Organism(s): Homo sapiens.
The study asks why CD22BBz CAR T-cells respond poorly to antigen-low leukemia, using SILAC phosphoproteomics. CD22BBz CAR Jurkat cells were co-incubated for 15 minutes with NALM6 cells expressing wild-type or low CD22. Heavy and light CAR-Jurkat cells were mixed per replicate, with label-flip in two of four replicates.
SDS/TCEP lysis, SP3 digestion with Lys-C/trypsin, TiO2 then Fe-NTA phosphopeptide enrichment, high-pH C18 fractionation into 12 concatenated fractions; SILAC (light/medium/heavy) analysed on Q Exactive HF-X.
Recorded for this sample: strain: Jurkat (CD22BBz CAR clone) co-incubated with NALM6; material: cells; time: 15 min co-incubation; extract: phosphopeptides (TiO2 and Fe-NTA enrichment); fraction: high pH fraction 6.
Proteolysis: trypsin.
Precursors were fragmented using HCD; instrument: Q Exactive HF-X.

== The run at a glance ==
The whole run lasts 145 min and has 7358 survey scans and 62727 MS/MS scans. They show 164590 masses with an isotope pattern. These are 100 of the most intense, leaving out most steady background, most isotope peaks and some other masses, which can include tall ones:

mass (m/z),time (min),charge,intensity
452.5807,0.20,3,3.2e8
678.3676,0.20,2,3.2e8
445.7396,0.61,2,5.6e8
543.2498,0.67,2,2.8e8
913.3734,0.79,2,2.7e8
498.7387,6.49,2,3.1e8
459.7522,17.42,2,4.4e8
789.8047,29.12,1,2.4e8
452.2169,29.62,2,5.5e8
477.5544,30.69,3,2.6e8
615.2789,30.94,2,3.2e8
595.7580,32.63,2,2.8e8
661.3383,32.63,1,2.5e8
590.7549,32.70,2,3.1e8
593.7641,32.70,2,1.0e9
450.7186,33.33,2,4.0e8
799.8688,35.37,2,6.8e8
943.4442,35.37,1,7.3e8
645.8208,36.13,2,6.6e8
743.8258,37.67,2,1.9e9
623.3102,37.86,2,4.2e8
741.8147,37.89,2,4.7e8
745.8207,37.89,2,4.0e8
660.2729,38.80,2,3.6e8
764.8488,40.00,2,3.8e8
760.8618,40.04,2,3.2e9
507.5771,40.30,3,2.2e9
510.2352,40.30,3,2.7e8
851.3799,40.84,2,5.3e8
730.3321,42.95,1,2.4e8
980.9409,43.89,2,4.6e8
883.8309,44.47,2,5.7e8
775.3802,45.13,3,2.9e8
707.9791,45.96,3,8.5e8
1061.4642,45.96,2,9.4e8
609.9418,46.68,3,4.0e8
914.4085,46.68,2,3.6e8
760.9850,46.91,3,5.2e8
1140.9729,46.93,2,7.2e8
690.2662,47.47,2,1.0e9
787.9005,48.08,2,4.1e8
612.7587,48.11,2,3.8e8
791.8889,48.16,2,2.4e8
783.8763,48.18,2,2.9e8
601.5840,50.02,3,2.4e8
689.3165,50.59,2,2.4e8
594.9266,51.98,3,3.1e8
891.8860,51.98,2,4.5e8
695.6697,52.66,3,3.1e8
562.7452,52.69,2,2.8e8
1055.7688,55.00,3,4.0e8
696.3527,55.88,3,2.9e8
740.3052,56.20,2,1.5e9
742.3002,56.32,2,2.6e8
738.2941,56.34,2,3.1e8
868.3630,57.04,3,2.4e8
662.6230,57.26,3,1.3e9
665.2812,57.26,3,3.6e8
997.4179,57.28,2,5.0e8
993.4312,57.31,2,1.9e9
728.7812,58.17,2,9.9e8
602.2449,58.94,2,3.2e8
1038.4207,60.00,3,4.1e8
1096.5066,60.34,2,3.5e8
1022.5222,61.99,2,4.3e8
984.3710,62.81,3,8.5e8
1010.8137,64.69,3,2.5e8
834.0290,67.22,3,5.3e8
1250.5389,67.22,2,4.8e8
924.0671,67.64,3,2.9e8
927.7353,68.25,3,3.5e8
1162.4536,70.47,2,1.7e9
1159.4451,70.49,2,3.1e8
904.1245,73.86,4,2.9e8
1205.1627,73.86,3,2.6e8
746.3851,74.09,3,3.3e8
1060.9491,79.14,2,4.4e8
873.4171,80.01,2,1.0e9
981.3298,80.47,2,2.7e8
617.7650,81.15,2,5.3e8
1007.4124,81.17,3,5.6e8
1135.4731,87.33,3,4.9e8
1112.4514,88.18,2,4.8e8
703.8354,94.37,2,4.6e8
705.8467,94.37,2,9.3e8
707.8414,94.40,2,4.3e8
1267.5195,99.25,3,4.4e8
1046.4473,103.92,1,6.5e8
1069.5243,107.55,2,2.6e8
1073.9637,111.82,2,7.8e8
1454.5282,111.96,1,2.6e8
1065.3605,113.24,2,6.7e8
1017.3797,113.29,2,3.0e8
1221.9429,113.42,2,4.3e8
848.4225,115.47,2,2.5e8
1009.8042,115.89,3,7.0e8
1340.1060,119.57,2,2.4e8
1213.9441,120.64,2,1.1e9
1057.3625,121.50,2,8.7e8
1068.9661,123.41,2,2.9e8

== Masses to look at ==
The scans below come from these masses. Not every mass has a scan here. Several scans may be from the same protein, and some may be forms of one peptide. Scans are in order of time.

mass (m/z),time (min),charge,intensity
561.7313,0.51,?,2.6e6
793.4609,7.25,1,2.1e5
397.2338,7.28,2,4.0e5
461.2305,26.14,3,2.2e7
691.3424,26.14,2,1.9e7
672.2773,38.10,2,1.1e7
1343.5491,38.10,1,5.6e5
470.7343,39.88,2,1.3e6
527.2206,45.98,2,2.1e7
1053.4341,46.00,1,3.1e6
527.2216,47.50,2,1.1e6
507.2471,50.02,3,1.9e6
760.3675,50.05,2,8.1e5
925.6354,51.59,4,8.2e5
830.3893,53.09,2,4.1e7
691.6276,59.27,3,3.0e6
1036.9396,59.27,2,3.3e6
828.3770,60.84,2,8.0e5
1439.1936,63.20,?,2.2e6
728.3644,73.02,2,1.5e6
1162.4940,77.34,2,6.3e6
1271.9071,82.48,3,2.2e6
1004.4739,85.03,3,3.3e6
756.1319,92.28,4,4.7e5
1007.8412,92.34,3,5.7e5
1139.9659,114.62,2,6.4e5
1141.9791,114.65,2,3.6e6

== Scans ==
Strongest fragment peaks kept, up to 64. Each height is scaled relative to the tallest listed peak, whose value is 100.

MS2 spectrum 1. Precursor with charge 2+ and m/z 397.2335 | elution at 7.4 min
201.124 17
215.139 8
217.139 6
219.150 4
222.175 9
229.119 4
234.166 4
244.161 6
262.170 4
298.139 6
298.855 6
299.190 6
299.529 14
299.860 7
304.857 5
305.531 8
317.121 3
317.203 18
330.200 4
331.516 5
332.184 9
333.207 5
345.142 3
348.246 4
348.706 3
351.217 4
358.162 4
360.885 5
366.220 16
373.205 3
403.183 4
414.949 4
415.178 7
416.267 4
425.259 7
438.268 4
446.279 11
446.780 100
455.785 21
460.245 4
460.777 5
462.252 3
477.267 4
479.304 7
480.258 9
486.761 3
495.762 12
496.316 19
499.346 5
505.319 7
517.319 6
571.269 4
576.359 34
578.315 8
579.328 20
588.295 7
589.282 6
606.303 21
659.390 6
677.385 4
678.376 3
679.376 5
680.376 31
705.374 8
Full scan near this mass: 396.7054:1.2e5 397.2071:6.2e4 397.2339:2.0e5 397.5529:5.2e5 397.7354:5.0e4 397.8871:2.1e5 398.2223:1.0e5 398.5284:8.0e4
Proposed peptides:
  ITVEEAK[Label:2H(4)] (prob. 99%)
Annotated peaks: 215.139 (b_2) | 222.175 (y_2) | 333.207 (y_3-H2O) | 351.217 (y_3) | 462.252 (y_4-H2O) | 480.258 (y_4) | 579.328 (y_5) | 680.376 (y_6)

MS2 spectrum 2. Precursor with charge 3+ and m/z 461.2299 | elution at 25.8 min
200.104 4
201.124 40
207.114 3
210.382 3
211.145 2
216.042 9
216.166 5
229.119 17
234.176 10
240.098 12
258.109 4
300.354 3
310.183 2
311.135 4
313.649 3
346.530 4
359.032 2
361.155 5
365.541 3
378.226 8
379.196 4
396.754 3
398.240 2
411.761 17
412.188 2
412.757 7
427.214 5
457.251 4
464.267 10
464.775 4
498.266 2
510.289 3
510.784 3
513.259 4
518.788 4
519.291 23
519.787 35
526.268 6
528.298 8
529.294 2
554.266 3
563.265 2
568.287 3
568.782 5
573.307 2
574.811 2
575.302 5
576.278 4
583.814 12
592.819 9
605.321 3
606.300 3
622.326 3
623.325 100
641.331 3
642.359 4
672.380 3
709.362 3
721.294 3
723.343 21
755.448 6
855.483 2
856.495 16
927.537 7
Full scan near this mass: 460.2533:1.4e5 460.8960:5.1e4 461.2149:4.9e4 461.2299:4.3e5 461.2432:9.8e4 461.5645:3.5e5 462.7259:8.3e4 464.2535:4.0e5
Proposed peptides:
  VEQATK[Label:2H(4)]PS[Phospho]FER[Label:13C(6)] (prob. 99%)
Annotated peaks: 200.104 (internal-QA) | 201.124 (a_2) | 216.166 (internal-TK[Label:2H(4)]-H2O) | 229.119 (b_2) | 234.176 (internal-TK[Label:2H(4)]) | 240.098 (internal-EQ-H2O) | 258.109 (internal-EQ) | 310.183 (y_2) | 361.155 (y_5++) | 378.226 (y_6-H3PO4++) | 427.214 (y_6++) | 457.251 (y_3) | 464.267 (y_8-H3PO4++) | 513.259 (y_8++) | 526.268 (y_4-H3PO4) | 528.298 (y_9-H3PO4++) | 568.287 (y_9-H2O++) | 592.819 (y_10-H3PO4++) | 623.325 (y_5-H3PO4) | 755.448 (y_6-H3PO4) | 856.495 (y_7-H3PO4) | 927.537 (y_8-H3PO4)

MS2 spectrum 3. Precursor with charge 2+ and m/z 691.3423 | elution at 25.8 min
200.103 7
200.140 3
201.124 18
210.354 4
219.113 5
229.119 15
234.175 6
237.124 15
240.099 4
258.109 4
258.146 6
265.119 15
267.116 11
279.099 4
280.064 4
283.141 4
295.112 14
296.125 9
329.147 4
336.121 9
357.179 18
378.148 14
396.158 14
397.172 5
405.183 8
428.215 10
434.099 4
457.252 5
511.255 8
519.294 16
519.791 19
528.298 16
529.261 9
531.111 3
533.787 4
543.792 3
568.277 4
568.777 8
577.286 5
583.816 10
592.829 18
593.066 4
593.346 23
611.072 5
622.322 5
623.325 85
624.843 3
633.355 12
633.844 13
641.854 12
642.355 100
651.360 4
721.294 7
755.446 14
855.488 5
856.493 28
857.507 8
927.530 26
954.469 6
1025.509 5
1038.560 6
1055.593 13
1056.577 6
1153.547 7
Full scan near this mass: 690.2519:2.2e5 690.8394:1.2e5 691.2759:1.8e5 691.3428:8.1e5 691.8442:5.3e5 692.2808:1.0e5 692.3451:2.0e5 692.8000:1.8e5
Proposed peptides:
  VEQATK[Label:2H(4)]PS[Phospho]FER[Label:13C(6)] (prob. 99%)
Annotated peaks: 200.103 (internal-QA) | 201.124 (a_2) | 229.119 (b_2) | 234.175 (internal-TK[Label:2H(4)]) | 240.099 (internal-EQ-H2O) | 258.109 (internal-EQ) | 329.147 (internal-EQA) | 357.179 (b_3) | 428.215 (b_4) | 457.252 (y_3) | 511.255 (b_5-H2O) | 528.298 (y_9-H3PO4++) | 529.261 (b_5) | 568.277 (y_9-H2O++) | 568.777 (y_9-NH3++) | 577.286 (y_9++) | 623.325 (y_5-H3PO4) | 642.355 (p-H3PO4++) | 721.294 (y_5) | 755.446 (y_6-H3PO4) | 856.493 (y_7-H3PO4) | 927.530 (y_8-H3PO4) | 954.469 (y_7) | 1025.509 (y_8) | 1055.593 (y_9-H3PO4)

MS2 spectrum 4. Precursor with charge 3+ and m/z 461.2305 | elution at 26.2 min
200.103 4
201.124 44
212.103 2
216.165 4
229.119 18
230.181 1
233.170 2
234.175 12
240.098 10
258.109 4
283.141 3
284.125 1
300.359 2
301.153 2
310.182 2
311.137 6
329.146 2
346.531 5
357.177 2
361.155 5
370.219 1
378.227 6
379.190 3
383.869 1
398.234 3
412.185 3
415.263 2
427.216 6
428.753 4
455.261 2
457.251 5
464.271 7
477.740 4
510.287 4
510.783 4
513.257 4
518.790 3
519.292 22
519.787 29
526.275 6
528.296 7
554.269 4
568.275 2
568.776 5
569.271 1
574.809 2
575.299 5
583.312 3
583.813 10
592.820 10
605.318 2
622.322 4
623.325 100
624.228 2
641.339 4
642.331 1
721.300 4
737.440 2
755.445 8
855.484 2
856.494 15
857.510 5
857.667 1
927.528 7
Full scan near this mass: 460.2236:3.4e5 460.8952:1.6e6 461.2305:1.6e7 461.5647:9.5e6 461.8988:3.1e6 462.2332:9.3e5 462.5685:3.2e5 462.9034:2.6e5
The same neutral mass as scan 3, in a different charge state and at about the same time. The peaks in common include scan 3's b_2, b_3, y_3 and y_5.
Proposed peptides:
  VEQATK[Label:2H(4)]PS[Phospho]FER[Label:13C(6)] (prob. 99%)
Annotated peaks: 200.103 (internal-QA) | 201.124 (a_2) | 216.165 (internal-TK[Label:2H(4)]-H2O) | 229.119 (b_2) | 230.181 (internal-K[Label:2H(4)]P) | 234.175 (internal-TK[Label:2H(4)]) | 240.098 (internal-EQ-H2O) | 258.109 (internal-EQ) | 283.141 (internal-QAT-H2O) | 301.153 (internal-QAT) | 310.182 (y_2) | 311.137 (internal-EQA-H2O) | 329.146 (internal-EQA) | 357.177 (b_3) | 361.155 (y_5++) | 378.227 (y_6-H3PO4++) | 427.216 (y_6++) | 428.753 (y_7-H3PO4++) | 457.251 (y_3) | 464.271 (y_8-H3PO4++) | 477.740 (y_7++) | 513.257 (y_8++) | 526.275 (y_4-H3PO4) | 528.296 (y_9-H3PO4++) | 568.776 (y_9-NH3++) | 592.820 (y_10-H3PO4++) | 623.325 (y_5-H3PO4) | 721.300 (y_5) | 755.445 (y_6-H3PO4) | 856.494 (y_7-H3PO4) | 927.528 (y_8-H3PO4)

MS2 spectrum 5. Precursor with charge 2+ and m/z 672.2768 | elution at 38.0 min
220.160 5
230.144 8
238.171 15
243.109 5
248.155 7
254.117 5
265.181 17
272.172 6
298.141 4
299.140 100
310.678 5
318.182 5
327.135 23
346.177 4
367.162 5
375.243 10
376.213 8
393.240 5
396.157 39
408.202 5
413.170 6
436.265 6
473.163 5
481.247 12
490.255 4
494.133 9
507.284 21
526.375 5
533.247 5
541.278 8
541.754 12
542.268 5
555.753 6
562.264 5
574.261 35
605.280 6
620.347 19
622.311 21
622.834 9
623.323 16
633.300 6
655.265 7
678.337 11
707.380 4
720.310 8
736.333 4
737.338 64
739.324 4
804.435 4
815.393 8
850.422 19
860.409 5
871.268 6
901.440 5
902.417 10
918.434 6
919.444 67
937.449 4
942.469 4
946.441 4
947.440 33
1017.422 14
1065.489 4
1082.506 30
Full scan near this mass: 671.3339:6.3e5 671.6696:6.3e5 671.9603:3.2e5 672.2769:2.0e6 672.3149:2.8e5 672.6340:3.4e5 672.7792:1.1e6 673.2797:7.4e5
Proposed peptides:
  YYS[Phospho]IDDNQNK[Label:2H(4)] (prob. 99%)
Annotated peaks: 243.109 (internal-NQ) | 248.155 (y_2-NH3) | 265.181 (y_2) | 299.140 (a_2) | 327.135 (b_2) | 376.213 (y_3-NH3) | 393.240 (y_3) | 396.157 (b_3-H3PO4) | 473.163 (internal-DDNQ) | 490.255 (y_4-NH3) | 494.133 (b_3) | 507.284 (y_4) | 541.754 (y_9-H3PO4++) | 605.280 (y_5-NH3) | 622.311 (y_5) | 720.310 (y_6-NH3) | 737.338 (y_6) | 850.422 (y_7) | 919.444 (y_8-H3PO4) | 1017.422 (y_8) | 1082.506 (y_9-H3PO4)

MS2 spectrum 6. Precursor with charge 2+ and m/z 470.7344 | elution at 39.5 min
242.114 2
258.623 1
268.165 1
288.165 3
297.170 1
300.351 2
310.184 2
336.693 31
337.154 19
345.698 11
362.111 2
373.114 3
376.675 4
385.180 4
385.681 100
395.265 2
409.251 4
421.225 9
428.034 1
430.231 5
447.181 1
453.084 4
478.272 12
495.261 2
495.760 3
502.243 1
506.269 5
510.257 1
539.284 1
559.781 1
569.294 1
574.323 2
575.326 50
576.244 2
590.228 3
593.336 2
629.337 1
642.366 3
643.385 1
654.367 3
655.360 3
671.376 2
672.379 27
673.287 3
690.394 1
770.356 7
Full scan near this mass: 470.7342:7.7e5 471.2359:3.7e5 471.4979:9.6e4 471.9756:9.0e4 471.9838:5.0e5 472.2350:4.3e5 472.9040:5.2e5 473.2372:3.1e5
Proposed peptides:
  GLPPS[Phospho]VER[Label:13C(6)] (prob. 99%)
Annotated peaks: 268.165 (b_3) | 288.165 (y_5-H3PO4++) | 310.184 (y_2) | 336.693 (y_6-H3PO4++) | 337.154 (y_5++) | 362.111 (internal-PPS[Phospho]) | 376.675 (y_6-H2O++) | 385.681 (y_6++) | 409.251 (y_3) | 478.272 (y_4-H3PO4) | 575.326 (y_5-H3PO4) | 576.244 (y_4) | 672.379 (y_6-H3PO4) | 770.356 (y_6)

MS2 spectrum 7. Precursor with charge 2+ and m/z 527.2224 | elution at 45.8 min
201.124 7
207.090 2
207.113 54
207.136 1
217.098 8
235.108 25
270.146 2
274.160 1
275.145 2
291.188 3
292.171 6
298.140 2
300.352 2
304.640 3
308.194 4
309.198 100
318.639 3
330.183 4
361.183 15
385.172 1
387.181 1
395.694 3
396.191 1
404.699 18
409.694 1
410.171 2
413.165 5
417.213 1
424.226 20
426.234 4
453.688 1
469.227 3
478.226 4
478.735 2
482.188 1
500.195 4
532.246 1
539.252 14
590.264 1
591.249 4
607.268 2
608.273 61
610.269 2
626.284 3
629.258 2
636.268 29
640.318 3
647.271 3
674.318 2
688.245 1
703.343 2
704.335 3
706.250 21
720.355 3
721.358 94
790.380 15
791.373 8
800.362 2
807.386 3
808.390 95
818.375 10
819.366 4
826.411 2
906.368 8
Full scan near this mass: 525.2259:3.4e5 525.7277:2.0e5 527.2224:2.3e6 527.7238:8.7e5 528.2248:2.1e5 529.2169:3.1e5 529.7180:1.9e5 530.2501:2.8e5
Proposed peptides:
  FSLS[Phospho]DDQR[Label:13C(6)] (prob. 99%)
Annotated peaks: 201.124 (internal-SL) | 207.113 (a_2) | 217.098 (b_2-H2O) | 235.108 (b_2) | 291.188 (y_2-H2O) | 292.171 (y_2-NH3) | 304.640 (y_5-H3PO4++) | 309.198 (y_2) | 330.183 (b_3-H2O) | 361.183 (y_6-H3PO4++) | 404.699 (y_7-H3PO4++) | 410.171 (y_6++) | 417.213 (b_4-H3PO4) | 424.226 (y_3) | 453.688 (y_7++) | 532.246 (b_5-H3PO4) | 539.252 (y_4) | 608.273 (y_5-H3PO4) | 647.271 (b_6-H3PO4) | 688.245 (y_5-H2O) | 706.250 (y_5) | 721.358 (y_6-H3PO4) | 808.390 (y_7-H3PO4) | 906.368 (y_7)

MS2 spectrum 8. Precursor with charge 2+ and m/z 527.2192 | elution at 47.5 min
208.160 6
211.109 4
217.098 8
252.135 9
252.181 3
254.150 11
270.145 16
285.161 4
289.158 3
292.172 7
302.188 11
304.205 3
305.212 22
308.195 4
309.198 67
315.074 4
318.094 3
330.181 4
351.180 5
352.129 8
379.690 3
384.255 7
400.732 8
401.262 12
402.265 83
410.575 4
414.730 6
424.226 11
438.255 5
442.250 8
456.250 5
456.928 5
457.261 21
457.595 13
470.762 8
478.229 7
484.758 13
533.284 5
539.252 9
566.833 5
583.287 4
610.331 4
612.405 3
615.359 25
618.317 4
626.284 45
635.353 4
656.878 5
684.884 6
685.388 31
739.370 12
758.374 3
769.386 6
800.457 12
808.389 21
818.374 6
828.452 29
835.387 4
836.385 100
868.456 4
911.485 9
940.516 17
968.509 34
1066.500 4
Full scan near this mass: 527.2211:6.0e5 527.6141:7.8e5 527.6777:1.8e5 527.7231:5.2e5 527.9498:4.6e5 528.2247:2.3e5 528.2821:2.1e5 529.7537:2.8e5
Same precursor as scan 7, but 2 min later. A modification may sit on another residue here, which would move the fragments between the two sites. Shared peaks include that scan's y_2, y_3 and y_4.
Proposed peptides:
  FS[Phospho]LSDDQR[Label:13C(6)] (prob. 90%)
Annotated peaks: 217.098 (b_2-H3PO4) | 292.172 (y_2-NH3) | 309.198 (y_2) | 315.074 (b_2) | 318.094 (internal-SDD) | 330.181 (b_3-H3PO4) | 424.226 (y_3) | 478.229 (p-H3PO4++) | 539.252 (y_4) | 626.284 (y_5) | 739.370 (y_6) | 808.389 (y_7-H3PO4)

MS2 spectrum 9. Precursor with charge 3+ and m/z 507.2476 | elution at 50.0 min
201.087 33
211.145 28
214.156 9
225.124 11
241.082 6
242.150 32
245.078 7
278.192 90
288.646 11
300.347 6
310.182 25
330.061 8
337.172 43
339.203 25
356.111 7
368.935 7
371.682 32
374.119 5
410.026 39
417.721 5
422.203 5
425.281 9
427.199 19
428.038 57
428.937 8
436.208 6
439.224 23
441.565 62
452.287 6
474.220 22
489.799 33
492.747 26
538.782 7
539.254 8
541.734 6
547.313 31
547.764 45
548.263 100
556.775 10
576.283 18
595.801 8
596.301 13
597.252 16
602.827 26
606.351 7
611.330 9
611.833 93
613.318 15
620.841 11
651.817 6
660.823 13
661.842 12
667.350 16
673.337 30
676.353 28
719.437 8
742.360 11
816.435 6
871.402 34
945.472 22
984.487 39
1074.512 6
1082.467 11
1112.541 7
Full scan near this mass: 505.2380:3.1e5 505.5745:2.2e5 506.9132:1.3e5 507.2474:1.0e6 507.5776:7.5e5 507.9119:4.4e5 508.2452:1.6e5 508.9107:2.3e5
Proposed peptides:
  VPLQLES[Phospho]PHEER[Label:13C(6)] (prob. 99%)
Annotated peaks: 288.646 (y_4++) | 310.182 (y_2) | 337.172 (y_5++) | 339.203 (internal-PLQ) | 371.682 (y_6-H3PO4++) | 436.208 (y_7-H3PO4++) | 439.224 (y_3) | 452.287 (internal-PLQL) | 474.220 (y_11+++) | 492.747 (y_8-H3PO4++) | 541.734 (y_8++) | 556.775 (y_9-H3PO4++) | 576.283 (y_4) | 597.252 (y_9-NH3++) | 613.318 (y_10-H3PO4++) | 661.842 (y_11-H3PO4++) | 673.337 (y_5) | 742.360 (y_6-H3PO4) | 871.402 (y_7-H3PO4) | 984.487 (y_8-H3PO4) | 1082.467 (y_8) | 1112.541 (y_9-H3PO4)

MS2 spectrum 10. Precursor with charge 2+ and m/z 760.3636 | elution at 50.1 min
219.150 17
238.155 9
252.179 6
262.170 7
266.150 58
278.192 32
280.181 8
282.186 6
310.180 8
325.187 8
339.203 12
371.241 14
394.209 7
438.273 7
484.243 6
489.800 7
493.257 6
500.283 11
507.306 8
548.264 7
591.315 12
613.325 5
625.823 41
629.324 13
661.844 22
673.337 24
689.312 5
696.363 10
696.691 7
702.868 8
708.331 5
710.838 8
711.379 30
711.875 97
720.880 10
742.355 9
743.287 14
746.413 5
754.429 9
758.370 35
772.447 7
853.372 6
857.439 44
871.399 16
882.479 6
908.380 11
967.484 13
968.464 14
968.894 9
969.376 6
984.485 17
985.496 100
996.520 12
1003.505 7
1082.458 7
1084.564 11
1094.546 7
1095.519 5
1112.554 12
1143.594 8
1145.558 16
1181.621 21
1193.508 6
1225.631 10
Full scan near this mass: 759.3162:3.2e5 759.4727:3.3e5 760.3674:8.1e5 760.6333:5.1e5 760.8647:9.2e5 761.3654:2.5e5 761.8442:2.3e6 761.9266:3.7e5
Same neutral mass as scan 9, at another charge and at about the same time. The peaks in common include scan 9's y_2, y_5 and y_8.
Proposed peptides:
  VPLQLES[Phospho]PHEER[Label:13C(6)] (prob. 90%)
Annotated peaks: 310.180 (y_2) | 438.273 (b_4) | 613.325 (y_10-H3PO4++) | 661.844 (y_11-H3PO4++) | 673.337 (y_5) | 710.838 (y_11++) | 711.379 (p-H3PO4++) | 742.355 (y_6-H3PO4) | 871.399 (y_7-H3PO4) | 969.376 (y_7) | 984.485 (y_8-H3PO4) | 1082.458 (y_8) | 1112.554 (b_10-H3PO4) | 1193.508 (b_10-NH3) | 1225.631 (y_10-H3PO4)

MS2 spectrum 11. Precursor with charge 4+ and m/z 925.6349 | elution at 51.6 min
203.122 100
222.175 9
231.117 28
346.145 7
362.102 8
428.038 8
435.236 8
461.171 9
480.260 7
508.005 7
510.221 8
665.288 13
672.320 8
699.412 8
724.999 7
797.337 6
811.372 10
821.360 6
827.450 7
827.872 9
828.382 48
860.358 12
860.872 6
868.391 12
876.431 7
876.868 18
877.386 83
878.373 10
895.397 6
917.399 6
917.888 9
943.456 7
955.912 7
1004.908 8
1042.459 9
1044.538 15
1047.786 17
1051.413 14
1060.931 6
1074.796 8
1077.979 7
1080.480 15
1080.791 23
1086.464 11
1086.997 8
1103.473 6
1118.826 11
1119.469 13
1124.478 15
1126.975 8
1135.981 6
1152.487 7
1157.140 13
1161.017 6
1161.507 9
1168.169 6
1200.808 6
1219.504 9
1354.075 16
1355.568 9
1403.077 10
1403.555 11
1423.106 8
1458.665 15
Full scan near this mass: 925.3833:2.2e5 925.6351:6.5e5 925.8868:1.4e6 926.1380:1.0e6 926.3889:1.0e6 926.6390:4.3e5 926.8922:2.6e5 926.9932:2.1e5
Proposed peptides:
  VMDDPTVHPC[Carbamidomethyl]EPANQSSDYDS[Phospho]TETDESK[Label:2H(4)]EEAK[Label:2H(4)] (prob. 75%)
  VMDDPTVHPC[Carbamidomethyl]EPANQSSDYDST[Phospho]ETDESK[Label:2H(4)]EEAK[Label:2H(4)] (prob. 25%)
Annotated peaks under the best match: 203.122 (a_2) | 222.175 (y_2) | 231.117 (b_2) | 346.145 (b_3) | 362.102 (internal-MDD) | 435.236 (internal-PTVH) | 461.171 (b_4) | 480.260 (y_4) | 672.320 (y_12-H3PO4++) | 699.412 (y_6) | 811.372 (y_14-H3PO4++) | 860.358 (y_14++) | 877.386 (b_8-H2O) | 895.397 (b_8) | 955.912 (y_17-H3PO4++) | 1004.908 (y_17++) | 1044.538 (y_9) | 1152.487 (b_10) | 1157.140 (y_30+++) | 1161.017 (y_21-H3PO4++) | 1200.808 (y_31+++) | 1354.075 (y_24-H3PO4++) | 1403.077 (y_24++) | 1458.665 (y_13-H3PO4)

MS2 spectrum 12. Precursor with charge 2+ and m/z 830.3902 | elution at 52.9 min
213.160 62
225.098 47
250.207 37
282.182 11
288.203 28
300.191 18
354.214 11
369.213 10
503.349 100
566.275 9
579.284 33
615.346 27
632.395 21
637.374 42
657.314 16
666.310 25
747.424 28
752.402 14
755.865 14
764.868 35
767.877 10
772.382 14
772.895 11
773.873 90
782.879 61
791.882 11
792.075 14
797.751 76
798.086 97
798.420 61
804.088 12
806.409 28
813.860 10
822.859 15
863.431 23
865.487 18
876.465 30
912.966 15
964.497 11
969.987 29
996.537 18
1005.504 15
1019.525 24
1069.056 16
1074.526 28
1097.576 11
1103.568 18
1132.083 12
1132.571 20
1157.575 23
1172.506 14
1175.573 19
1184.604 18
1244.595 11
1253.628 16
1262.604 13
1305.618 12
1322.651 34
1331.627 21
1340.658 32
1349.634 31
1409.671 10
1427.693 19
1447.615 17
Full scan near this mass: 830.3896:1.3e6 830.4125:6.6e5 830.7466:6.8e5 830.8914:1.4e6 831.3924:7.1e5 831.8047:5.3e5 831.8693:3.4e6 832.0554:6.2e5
Proposed peptides:
  VLSSTS[Phospho]EEDEPGVVK[Label:2H(4)] (prob. 98%)
Annotated peaks: 213.160 (b_2) | 250.207 (y_2) | 282.182 (b_3-H2O) | 300.191 (b_3) | 369.213 (b_4-H2O) | 503.349 (y_5) | 632.395 (y_6) | 747.424 (y_7) | 876.465 (y_8) | 1005.504 (y_9) | 1074.526 (y_10-H3PO4) | 1172.506 (y_10) | 1175.573 (y_11-H3PO4) | 1262.604 (y_12-H3PO4) | 1349.634 (y_13-H3PO4) | 1447.615 (y_13)

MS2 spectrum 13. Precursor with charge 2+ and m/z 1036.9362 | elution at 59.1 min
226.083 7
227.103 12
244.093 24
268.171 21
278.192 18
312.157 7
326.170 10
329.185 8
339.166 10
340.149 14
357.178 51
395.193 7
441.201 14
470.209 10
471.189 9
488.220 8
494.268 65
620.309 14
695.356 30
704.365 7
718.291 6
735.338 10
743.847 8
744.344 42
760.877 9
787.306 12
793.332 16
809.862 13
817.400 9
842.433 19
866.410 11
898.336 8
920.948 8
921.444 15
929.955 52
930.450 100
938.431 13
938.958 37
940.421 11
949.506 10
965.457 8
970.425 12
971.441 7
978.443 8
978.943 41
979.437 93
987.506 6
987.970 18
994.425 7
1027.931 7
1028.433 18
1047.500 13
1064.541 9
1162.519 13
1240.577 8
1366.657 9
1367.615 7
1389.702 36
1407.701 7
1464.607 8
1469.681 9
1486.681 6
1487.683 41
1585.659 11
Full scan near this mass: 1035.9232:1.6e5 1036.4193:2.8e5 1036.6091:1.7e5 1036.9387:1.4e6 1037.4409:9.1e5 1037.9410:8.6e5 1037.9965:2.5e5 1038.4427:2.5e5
Proposed peptides:
  QDIMPEVDK[Label:2H(4)]QS[Phospho]GS[Phospho]PESR[Label:13C(6)] (prob. 99%)
Annotated peaks: 226.083 (b_2-H2O) | 244.093 (b_2) | 268.171 (y_2) | 326.170 (internal-PEV) | 329.185 (a_3) | 339.166 (b_3-H2O) | 340.149 (b_3-NH3) | 357.178 (b_3) | 441.201 (internal-PEVD) | 470.209 (b_4-H2O) | 471.189 (b_4-NH3) | 488.220 (b_4) | 494.268 (y_4) | 620.309 (y_6-H3PO4) | 718.291 (y_6) | 744.344 (y_13-H3PO4++) | 787.306 (y_7-H3PO4) | 793.332 (y_13++) | 809.862 (y_14-H3PO4++) | 866.410 (y_15-H3PO4++) | 1027.931 (p-H2O++) | 1028.433 (p-NH3++) | 1162.519 (y_10-H3PO4) | 1487.683 (y_13-H3PO4) | 1585.659 (y_13)

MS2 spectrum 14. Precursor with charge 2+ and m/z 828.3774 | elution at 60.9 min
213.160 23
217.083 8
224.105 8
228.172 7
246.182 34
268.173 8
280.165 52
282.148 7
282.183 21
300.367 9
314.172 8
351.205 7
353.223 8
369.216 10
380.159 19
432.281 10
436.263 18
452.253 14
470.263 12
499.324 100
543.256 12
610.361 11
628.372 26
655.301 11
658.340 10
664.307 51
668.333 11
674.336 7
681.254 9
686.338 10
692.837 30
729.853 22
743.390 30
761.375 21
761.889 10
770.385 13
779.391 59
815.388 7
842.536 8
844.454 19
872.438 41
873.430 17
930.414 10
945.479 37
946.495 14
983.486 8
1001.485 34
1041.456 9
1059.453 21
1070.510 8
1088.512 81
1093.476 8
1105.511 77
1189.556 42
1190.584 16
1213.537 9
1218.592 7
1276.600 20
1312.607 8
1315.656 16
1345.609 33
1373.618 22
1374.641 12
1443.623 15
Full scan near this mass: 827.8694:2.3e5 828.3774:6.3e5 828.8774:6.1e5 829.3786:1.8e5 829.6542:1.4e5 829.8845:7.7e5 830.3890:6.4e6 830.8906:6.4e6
Relative to scan 12, this peptide measures about 4.03 Da lighter. Recurring here: scan 12's b_2. Shifted by that mass: scan 12's y_2 to 246.182, y_5 to 499.324, y_6 to 628.372, y_7 to 743.390, y_8 to 872.438.
Proposed peptides:
  VLS[Phospho]STSEEDEPGVVK (prob. 99%)
Annotated peaks: 213.160 (b_2) | 217.083 (internal-SE) | 228.172 (y_2-H2O) | 246.182 (y_2) | 282.183 (b_3-H3PO4) | 369.216 (b_4-H3PO4) | 380.159 (b_3) | 470.263 (b_5-H3PO4) | 499.324 (y_5) | 610.361 (y_6-H2O) | 628.372 (y_6) | 686.338 (b_7-H3PO4) | 729.853 (y_14-H3PO4++) | 743.390 (y_7) | 779.391 (p-H3PO4++) | 872.438 (y_8) | 930.414 (b_9-H3PO4) | 1001.485 (y_9) | 1059.453 (b_10-H3PO4) | 1070.510 (y_10-H2O) | 1088.512 (y_10) | 1189.556 (y_11) | 1276.600 (y_12) | 1345.609 (y_13-H3PO4)

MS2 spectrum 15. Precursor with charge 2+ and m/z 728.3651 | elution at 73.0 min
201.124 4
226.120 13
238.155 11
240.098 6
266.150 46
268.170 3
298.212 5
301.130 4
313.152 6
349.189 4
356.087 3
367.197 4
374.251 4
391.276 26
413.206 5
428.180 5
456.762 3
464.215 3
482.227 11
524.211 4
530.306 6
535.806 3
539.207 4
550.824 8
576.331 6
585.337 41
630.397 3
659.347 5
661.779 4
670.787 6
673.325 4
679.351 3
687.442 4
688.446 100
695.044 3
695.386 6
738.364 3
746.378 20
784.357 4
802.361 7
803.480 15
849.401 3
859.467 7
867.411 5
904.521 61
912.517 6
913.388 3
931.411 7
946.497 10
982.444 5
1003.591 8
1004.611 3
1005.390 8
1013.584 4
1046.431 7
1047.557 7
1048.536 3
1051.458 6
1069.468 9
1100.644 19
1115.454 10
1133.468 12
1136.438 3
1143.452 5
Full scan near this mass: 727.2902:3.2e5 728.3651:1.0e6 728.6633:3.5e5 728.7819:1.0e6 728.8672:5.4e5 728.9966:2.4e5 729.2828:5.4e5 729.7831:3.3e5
Proposed peptides:
  STS[Phospho]PVTDPSIPIR[Label:13C(6)] (prob. 90%)
  S[Phospho]TSPVTDPSIPIR[Label:13C(6)] (prob. 5%)
Annotated peaks under the best match: 201.124 (internal-VT) | 356.087 (b_3) | 374.251 (y_3-NH3) | 391.276 (y_3) | 413.206 (internal-PVTD) | 550.824 (y_10++) | 585.337 (y_11-H3PO4++) | 688.446 (y_6) | 803.480 (y_7) | 904.521 (y_8) | 1003.591 (y_9) | 1100.644 (y_10)

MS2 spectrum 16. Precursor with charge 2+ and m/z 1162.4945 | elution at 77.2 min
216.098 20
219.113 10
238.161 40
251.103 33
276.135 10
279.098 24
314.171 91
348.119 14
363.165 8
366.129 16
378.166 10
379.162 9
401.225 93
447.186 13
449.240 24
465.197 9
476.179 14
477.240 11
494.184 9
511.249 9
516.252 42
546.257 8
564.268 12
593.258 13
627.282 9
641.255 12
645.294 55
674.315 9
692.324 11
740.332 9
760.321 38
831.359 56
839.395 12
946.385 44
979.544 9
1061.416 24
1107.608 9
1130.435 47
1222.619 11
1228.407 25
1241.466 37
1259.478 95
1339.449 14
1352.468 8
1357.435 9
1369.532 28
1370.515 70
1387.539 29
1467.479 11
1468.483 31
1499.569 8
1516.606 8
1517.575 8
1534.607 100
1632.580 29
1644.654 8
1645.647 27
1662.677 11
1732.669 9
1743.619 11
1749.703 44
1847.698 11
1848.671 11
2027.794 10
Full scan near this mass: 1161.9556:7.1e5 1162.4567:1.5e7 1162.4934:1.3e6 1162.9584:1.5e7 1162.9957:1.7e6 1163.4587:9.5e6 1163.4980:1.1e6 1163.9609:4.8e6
Proposed peptides:
  AFVEDS[Phospho]EDEDGAGEGGSSLLQK[Label:2H(4)] (prob. 50%)
Annotated peaks: 219.113 (b_2) | 760.321 (b_7-H3PO4) | 979.544 (y_10) | 1107.608 (y_12) | 1222.619 (y_13) | 2027.794 (b_20-H2O)

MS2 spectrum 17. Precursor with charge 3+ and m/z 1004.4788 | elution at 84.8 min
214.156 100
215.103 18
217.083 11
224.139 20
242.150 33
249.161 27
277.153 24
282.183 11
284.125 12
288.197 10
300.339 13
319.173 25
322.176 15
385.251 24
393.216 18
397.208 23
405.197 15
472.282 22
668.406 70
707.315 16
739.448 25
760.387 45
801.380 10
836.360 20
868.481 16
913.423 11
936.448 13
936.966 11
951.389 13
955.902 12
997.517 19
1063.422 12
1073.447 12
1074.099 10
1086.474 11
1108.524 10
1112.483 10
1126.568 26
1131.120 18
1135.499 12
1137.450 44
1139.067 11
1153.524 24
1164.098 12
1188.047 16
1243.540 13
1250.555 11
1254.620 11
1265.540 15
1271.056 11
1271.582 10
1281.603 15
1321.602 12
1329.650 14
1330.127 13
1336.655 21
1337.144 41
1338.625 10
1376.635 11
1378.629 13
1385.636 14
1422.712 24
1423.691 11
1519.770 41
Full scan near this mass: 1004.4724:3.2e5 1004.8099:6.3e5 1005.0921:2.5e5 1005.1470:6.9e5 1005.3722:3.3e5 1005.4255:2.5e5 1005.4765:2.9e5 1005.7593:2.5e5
Proposed peptides:
  QLPALDGSLM[Oxidation]GPES[Phospho]PPAQEEEAPVSPHK[Label:2H(4)] (prob. 75%)
  QLPALDGS[Phospho]LM[Oxidation]GPESPPAQEEEAPVSPHK[Label:2H(4)] (prob. 15%)
Annotated peaks under the best match: 214.156 (a_2) | 224.139 (b_2-H2O) | 242.150 (b_2) | 282.183 (internal-LPA) | 284.125 (internal-GPE) | 288.197 (y_2) | 322.176 (b_3-NH3) | 385.251 (y_3) | 393.216 (b_4-NH3) | 397.208 (internal-PALD) | 472.282 (y_4) | 668.406 (y_6) | 739.448 (y_7) | 760.387 (y_14++) | 868.481 (y_8) | 936.448 (y_18-H3PO4++) | 997.517 (y_9) | 1126.568 (y_10) | 1254.620 (y_11) | 1336.655 (y_26-H3PO4++) | 1376.635 (y_26-H2O++) | 1385.636 (y_26++) | 1422.712 (y_13) | 1519.770 (y_14)

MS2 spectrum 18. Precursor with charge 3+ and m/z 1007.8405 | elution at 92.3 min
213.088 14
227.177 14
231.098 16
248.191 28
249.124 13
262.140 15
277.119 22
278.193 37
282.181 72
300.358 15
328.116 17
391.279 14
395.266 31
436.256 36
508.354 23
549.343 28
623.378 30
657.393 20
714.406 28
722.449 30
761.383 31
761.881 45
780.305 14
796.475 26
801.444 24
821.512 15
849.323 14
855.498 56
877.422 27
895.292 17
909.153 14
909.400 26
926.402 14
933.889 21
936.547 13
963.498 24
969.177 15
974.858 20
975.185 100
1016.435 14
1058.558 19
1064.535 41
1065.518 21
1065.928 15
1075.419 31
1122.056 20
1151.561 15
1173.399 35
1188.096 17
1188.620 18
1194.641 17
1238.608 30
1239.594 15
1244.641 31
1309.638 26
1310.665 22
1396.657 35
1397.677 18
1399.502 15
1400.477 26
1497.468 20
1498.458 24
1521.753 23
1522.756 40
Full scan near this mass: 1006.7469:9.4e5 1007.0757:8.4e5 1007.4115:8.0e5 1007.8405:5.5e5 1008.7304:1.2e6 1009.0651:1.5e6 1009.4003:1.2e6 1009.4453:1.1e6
Proposed peptides:
  GS[Phospho]PLVLK[Label:2H(4)]DPSLFSSLSASSTSSHGSSAAQK[Label:2H(4)] (prob. 90%)
Annotated peaks: 436.256 (b_5-H3PO4) | 549.343 (b_6-H3PO4) | 796.475 (b_8-H3PO4) | 877.422 (b_8-NH3) | 963.498 (y_10) | 975.185 (p-H3PO4+++) | 1064.535 (y_11) | 1122.056 (y_23++) | 1151.561 (y_12) | 1188.096 (y_24++) | 1238.608 (y_13) | 1244.641 (y_25++) | 1309.638 (y_14) | 1396.657 (y_15)

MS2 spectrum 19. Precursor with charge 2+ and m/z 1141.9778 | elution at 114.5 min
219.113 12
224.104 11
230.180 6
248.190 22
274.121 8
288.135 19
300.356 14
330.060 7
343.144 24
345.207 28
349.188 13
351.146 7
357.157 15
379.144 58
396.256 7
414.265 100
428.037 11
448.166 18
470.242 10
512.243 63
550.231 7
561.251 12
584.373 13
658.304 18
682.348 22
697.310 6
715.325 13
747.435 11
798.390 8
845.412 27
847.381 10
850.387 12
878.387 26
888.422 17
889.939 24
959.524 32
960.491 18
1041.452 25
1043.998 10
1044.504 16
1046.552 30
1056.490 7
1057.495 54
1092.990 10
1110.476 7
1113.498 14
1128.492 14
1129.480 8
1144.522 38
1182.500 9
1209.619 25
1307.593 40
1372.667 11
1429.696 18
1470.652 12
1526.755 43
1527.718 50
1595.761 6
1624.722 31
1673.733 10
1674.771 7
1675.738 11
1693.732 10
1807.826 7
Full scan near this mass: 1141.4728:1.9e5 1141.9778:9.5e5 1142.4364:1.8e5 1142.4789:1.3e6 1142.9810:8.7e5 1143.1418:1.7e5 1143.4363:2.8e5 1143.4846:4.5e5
Proposed peptides:
  FAC[Carbamidomethyl]LS[Phospho]PGYYSPDYGLPS[Phospho]PK[Label:2H(4)] (prob. 99%)
Annotated peaks: 219.113 (b_2) | 230.180 (y_2-H2O) | 248.190 (y_2) | 274.121 (internal-C[Carbamidomethyl]L) | 351.146 (a_3) | 379.144 (b_3) | 414.265 (y_4-H3PO4) | 512.243 (y_4) | 561.251 (b_5-H3PO4) | 584.373 (y_6-H3PO4) | 658.304 (b_6-H3PO4) | 682.348 (y_6) | 715.325 (b_7-H3PO4) | 747.435 (y_7-H3PO4) | 845.412 (y_7) | 847.381 (y_15-H3PO4++) | 878.387 (b_8-H3PO4) | 959.524 (y_9-H3PO4) | 1041.452 (b_9-H3PO4) | 1046.552 (y_10-H3PO4) | 1057.495 (y_9) | 1092.990 (p-H3PO4++) | 1128.492 (b_10-H3PO4) | 1144.522 (y_10) | 1209.619 (y_11-H3PO4) | 1307.593 (y_11) | 1372.667 (y_12-H3PO4) | 1429.696 (y_13-H3PO4) | 1470.652 (y_12) | 1526.755 (y_14-H3PO4) | 1624.722 (y_14) | 1673.733 (b_15-H3PO4) | 1693.732 (y_15-H3PO4)

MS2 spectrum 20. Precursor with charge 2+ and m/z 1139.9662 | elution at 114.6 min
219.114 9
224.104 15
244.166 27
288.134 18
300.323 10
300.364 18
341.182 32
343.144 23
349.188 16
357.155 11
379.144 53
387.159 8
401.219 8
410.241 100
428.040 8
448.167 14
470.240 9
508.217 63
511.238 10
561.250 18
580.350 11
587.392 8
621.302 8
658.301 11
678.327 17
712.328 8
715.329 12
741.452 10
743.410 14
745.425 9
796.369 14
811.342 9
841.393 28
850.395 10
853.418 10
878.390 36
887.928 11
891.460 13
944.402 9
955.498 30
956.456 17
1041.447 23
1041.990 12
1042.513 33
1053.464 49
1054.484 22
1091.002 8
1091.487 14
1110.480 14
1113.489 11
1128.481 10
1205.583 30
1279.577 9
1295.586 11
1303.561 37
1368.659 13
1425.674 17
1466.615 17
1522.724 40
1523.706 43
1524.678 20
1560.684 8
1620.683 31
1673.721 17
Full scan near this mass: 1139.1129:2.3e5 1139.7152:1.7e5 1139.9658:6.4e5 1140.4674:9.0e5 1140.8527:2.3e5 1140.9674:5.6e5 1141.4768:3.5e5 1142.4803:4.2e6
Relative to scan 19, this peptide measures about 4.02 Da lighter. Shared peaks include that scan's b_2 and b_3. Shifted by that mass: scan 19's y_2 to 244.166, y_4 to 508.217, y_6 to 678.327, y_7 to 841.393, y_9 to 1053.464.
Proposed peptides:
  FAC[Carbamidomethyl]LS[Phospho]PGYYSPDYGLPS[Phospho]PK (prob. 99%)
Annotated peaks: 219.114 (b_2) | 244.166 (y_2) | 379.144 (b_3) | 410.241 (y_4-H3PO4) | 508.217 (y_4) | 561.250 (b_5-H3PO4) | 580.350 (y_6-H3PO4) | 621.302 (y_5) | 658.301 (b_6-H3PO4) | 678.327 (y_6) | 715.329 (b_7-H3PO4) | 743.410 (y_7-H3PO4) | 841.393 (y_7) | 878.390 (b_8-H3PO4) | 955.498 (y_9-H3PO4) | 1041.447 (b_9-H3PO4) | 1042.513 (y_10-H3PO4) | 1053.464 (y_9) | 1128.481 (b_10-H3PO4) | 1205.583 (y_11-H3PO4) | 1303.561 (y_11) | 1368.659 (y_12-H3PO4) | 1425.674 (y_13-H3PO4) | 1466.615 (y_12) | 1522.724 (y_14-H3PO4) | 1620.683 (y_14) | 1673.721 (b_15-H3PO4)

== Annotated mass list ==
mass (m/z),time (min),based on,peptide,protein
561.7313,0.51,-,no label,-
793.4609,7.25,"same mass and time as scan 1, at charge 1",ITVEEAK[Label:2H(4)],NCOA7 (or a close relative)
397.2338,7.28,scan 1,ITVEEAK[Label:2H(4)],NCOA7 (or a close relative)
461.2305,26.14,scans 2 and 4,VEQATK[Label:2H(4)]PS[Phospho]FER[Label:13C(6)],RBMXL1
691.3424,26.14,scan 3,VEQATK[Label:2H(4)]PS[Phospho]FER[Label:13C(6)],RBMXL1
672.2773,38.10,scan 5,YYS[Phospho]IDDNQNK[Label:2H(4)],NCOA7
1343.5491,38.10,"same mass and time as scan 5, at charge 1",YYS[Phospho]IDDNQNK[Label:2H(4)],NCOA7
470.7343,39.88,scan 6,GLPPS[Phospho]VER[Label:13C(6)],RBMXL1
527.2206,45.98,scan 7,FSLS[Phospho]DDQR[Label:13C(6)],ANKRD11
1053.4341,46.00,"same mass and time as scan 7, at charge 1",FSLS[Phospho]DDQR[Label:13C(6)],ANKRD11
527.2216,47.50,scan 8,FS[Phospho]LSDDQR[Label:13C(6)],ANKRD11
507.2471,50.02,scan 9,VPLQLES[Phospho]PHEER[Label:13C(6)],DGKH
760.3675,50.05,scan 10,VPLQLES[Phospho]PHEER[Label:13C(6)],DGKH
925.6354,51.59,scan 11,VMDDPTVHPC[Carbamidomethyl]EPANQSSDYDS[Phospho]TETDESK[Label:2H(4)]EEAK[Label:2H(4)] (site uncertain),DGKH
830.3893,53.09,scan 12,VLSSTS[Phospho]EEDEPGVVK[Label:2H(4)],NCOA7
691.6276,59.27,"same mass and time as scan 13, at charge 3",QDIMPEVDK[Label:2H(4)]QS[Phospho]GS[Phospho]PESR[Label:13C(6)],NCOA7
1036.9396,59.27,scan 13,QDIMPEVDK[Label:2H(4)]QS[Phospho]GS[Phospho]PESR[Label:13C(6)],NCOA7
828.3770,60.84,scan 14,VLS[Phospho]STSEEDEPGVVK,NCOA7
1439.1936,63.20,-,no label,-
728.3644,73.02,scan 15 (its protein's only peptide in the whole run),STS[Phospho]PVTDPSIPIR[Label:13C(6)] (site uncertain),ELF4 (rests on one peptide)
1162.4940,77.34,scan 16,AFVEDS[Phospho]EDEDGAGEGGSSLLQK[Label:2H(4)] (uncertain),"KRI1, if the peptide is right"
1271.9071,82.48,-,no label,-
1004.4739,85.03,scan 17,QLPALDGSLM[Oxidation]GPES[Phospho]PPAQEEEAPVSPHK[Label:2H(4)] (site uncertain),KRI1
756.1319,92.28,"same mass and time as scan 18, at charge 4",GS[Phospho]PLVLK[Label:2H(4)]DPSLFSSLSASSTSSHGSSAAQK[Label:2H(4)],ANKRD11
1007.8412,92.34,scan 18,GS[Phospho]PLVLK[Label:2H(4)]DPSLFSSLSASSTSSHGSSAAQK[Label:2H(4)],ANKRD11
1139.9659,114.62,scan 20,FAC[Carbamidomethyl]LS[Phospho]PGYYSPDYGLPS[Phospho]PK,ANKRD11
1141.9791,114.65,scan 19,FAC[Carbamidomethyl]LS[Phospho]PGYYSPDYGLPS[Phospho]PK[Label:2H(4)],ANKRD11

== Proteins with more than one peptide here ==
- Scans 1, 5, 12, 13 and 14: 4 peptides of Nuclear receptor coactivator 7 (NCOA7, Q8NI08). These scans cover residues 87-96, 206-220, 490-506 and 750-756 of its 942 residues. 1 of the peptides could also come from a close relative.
- Scans 2, 3, 4 and 6: 2 peptides of RNA binding motif protein, X-linked-like-1 (RBMXL1, Q96E39). These scans cover residues 81-91 and 347-354 of its 390 residues.
- Scans 7, 8, 18, 19 and 20: 3 peptides of Ankyrin repeat domain-containing protein 11 (ANKRD11, Q6UB99). These scans cover residues 504-533, 831-838 and 1843-1861 of its 2663 residues.
- Scans 9, 10 and 11: 2 peptides of Diacylglycerol kinase eta (DGKH, Q86XP1). These scans cover residues 638-669 and 1069-1080 of its 1220 residues.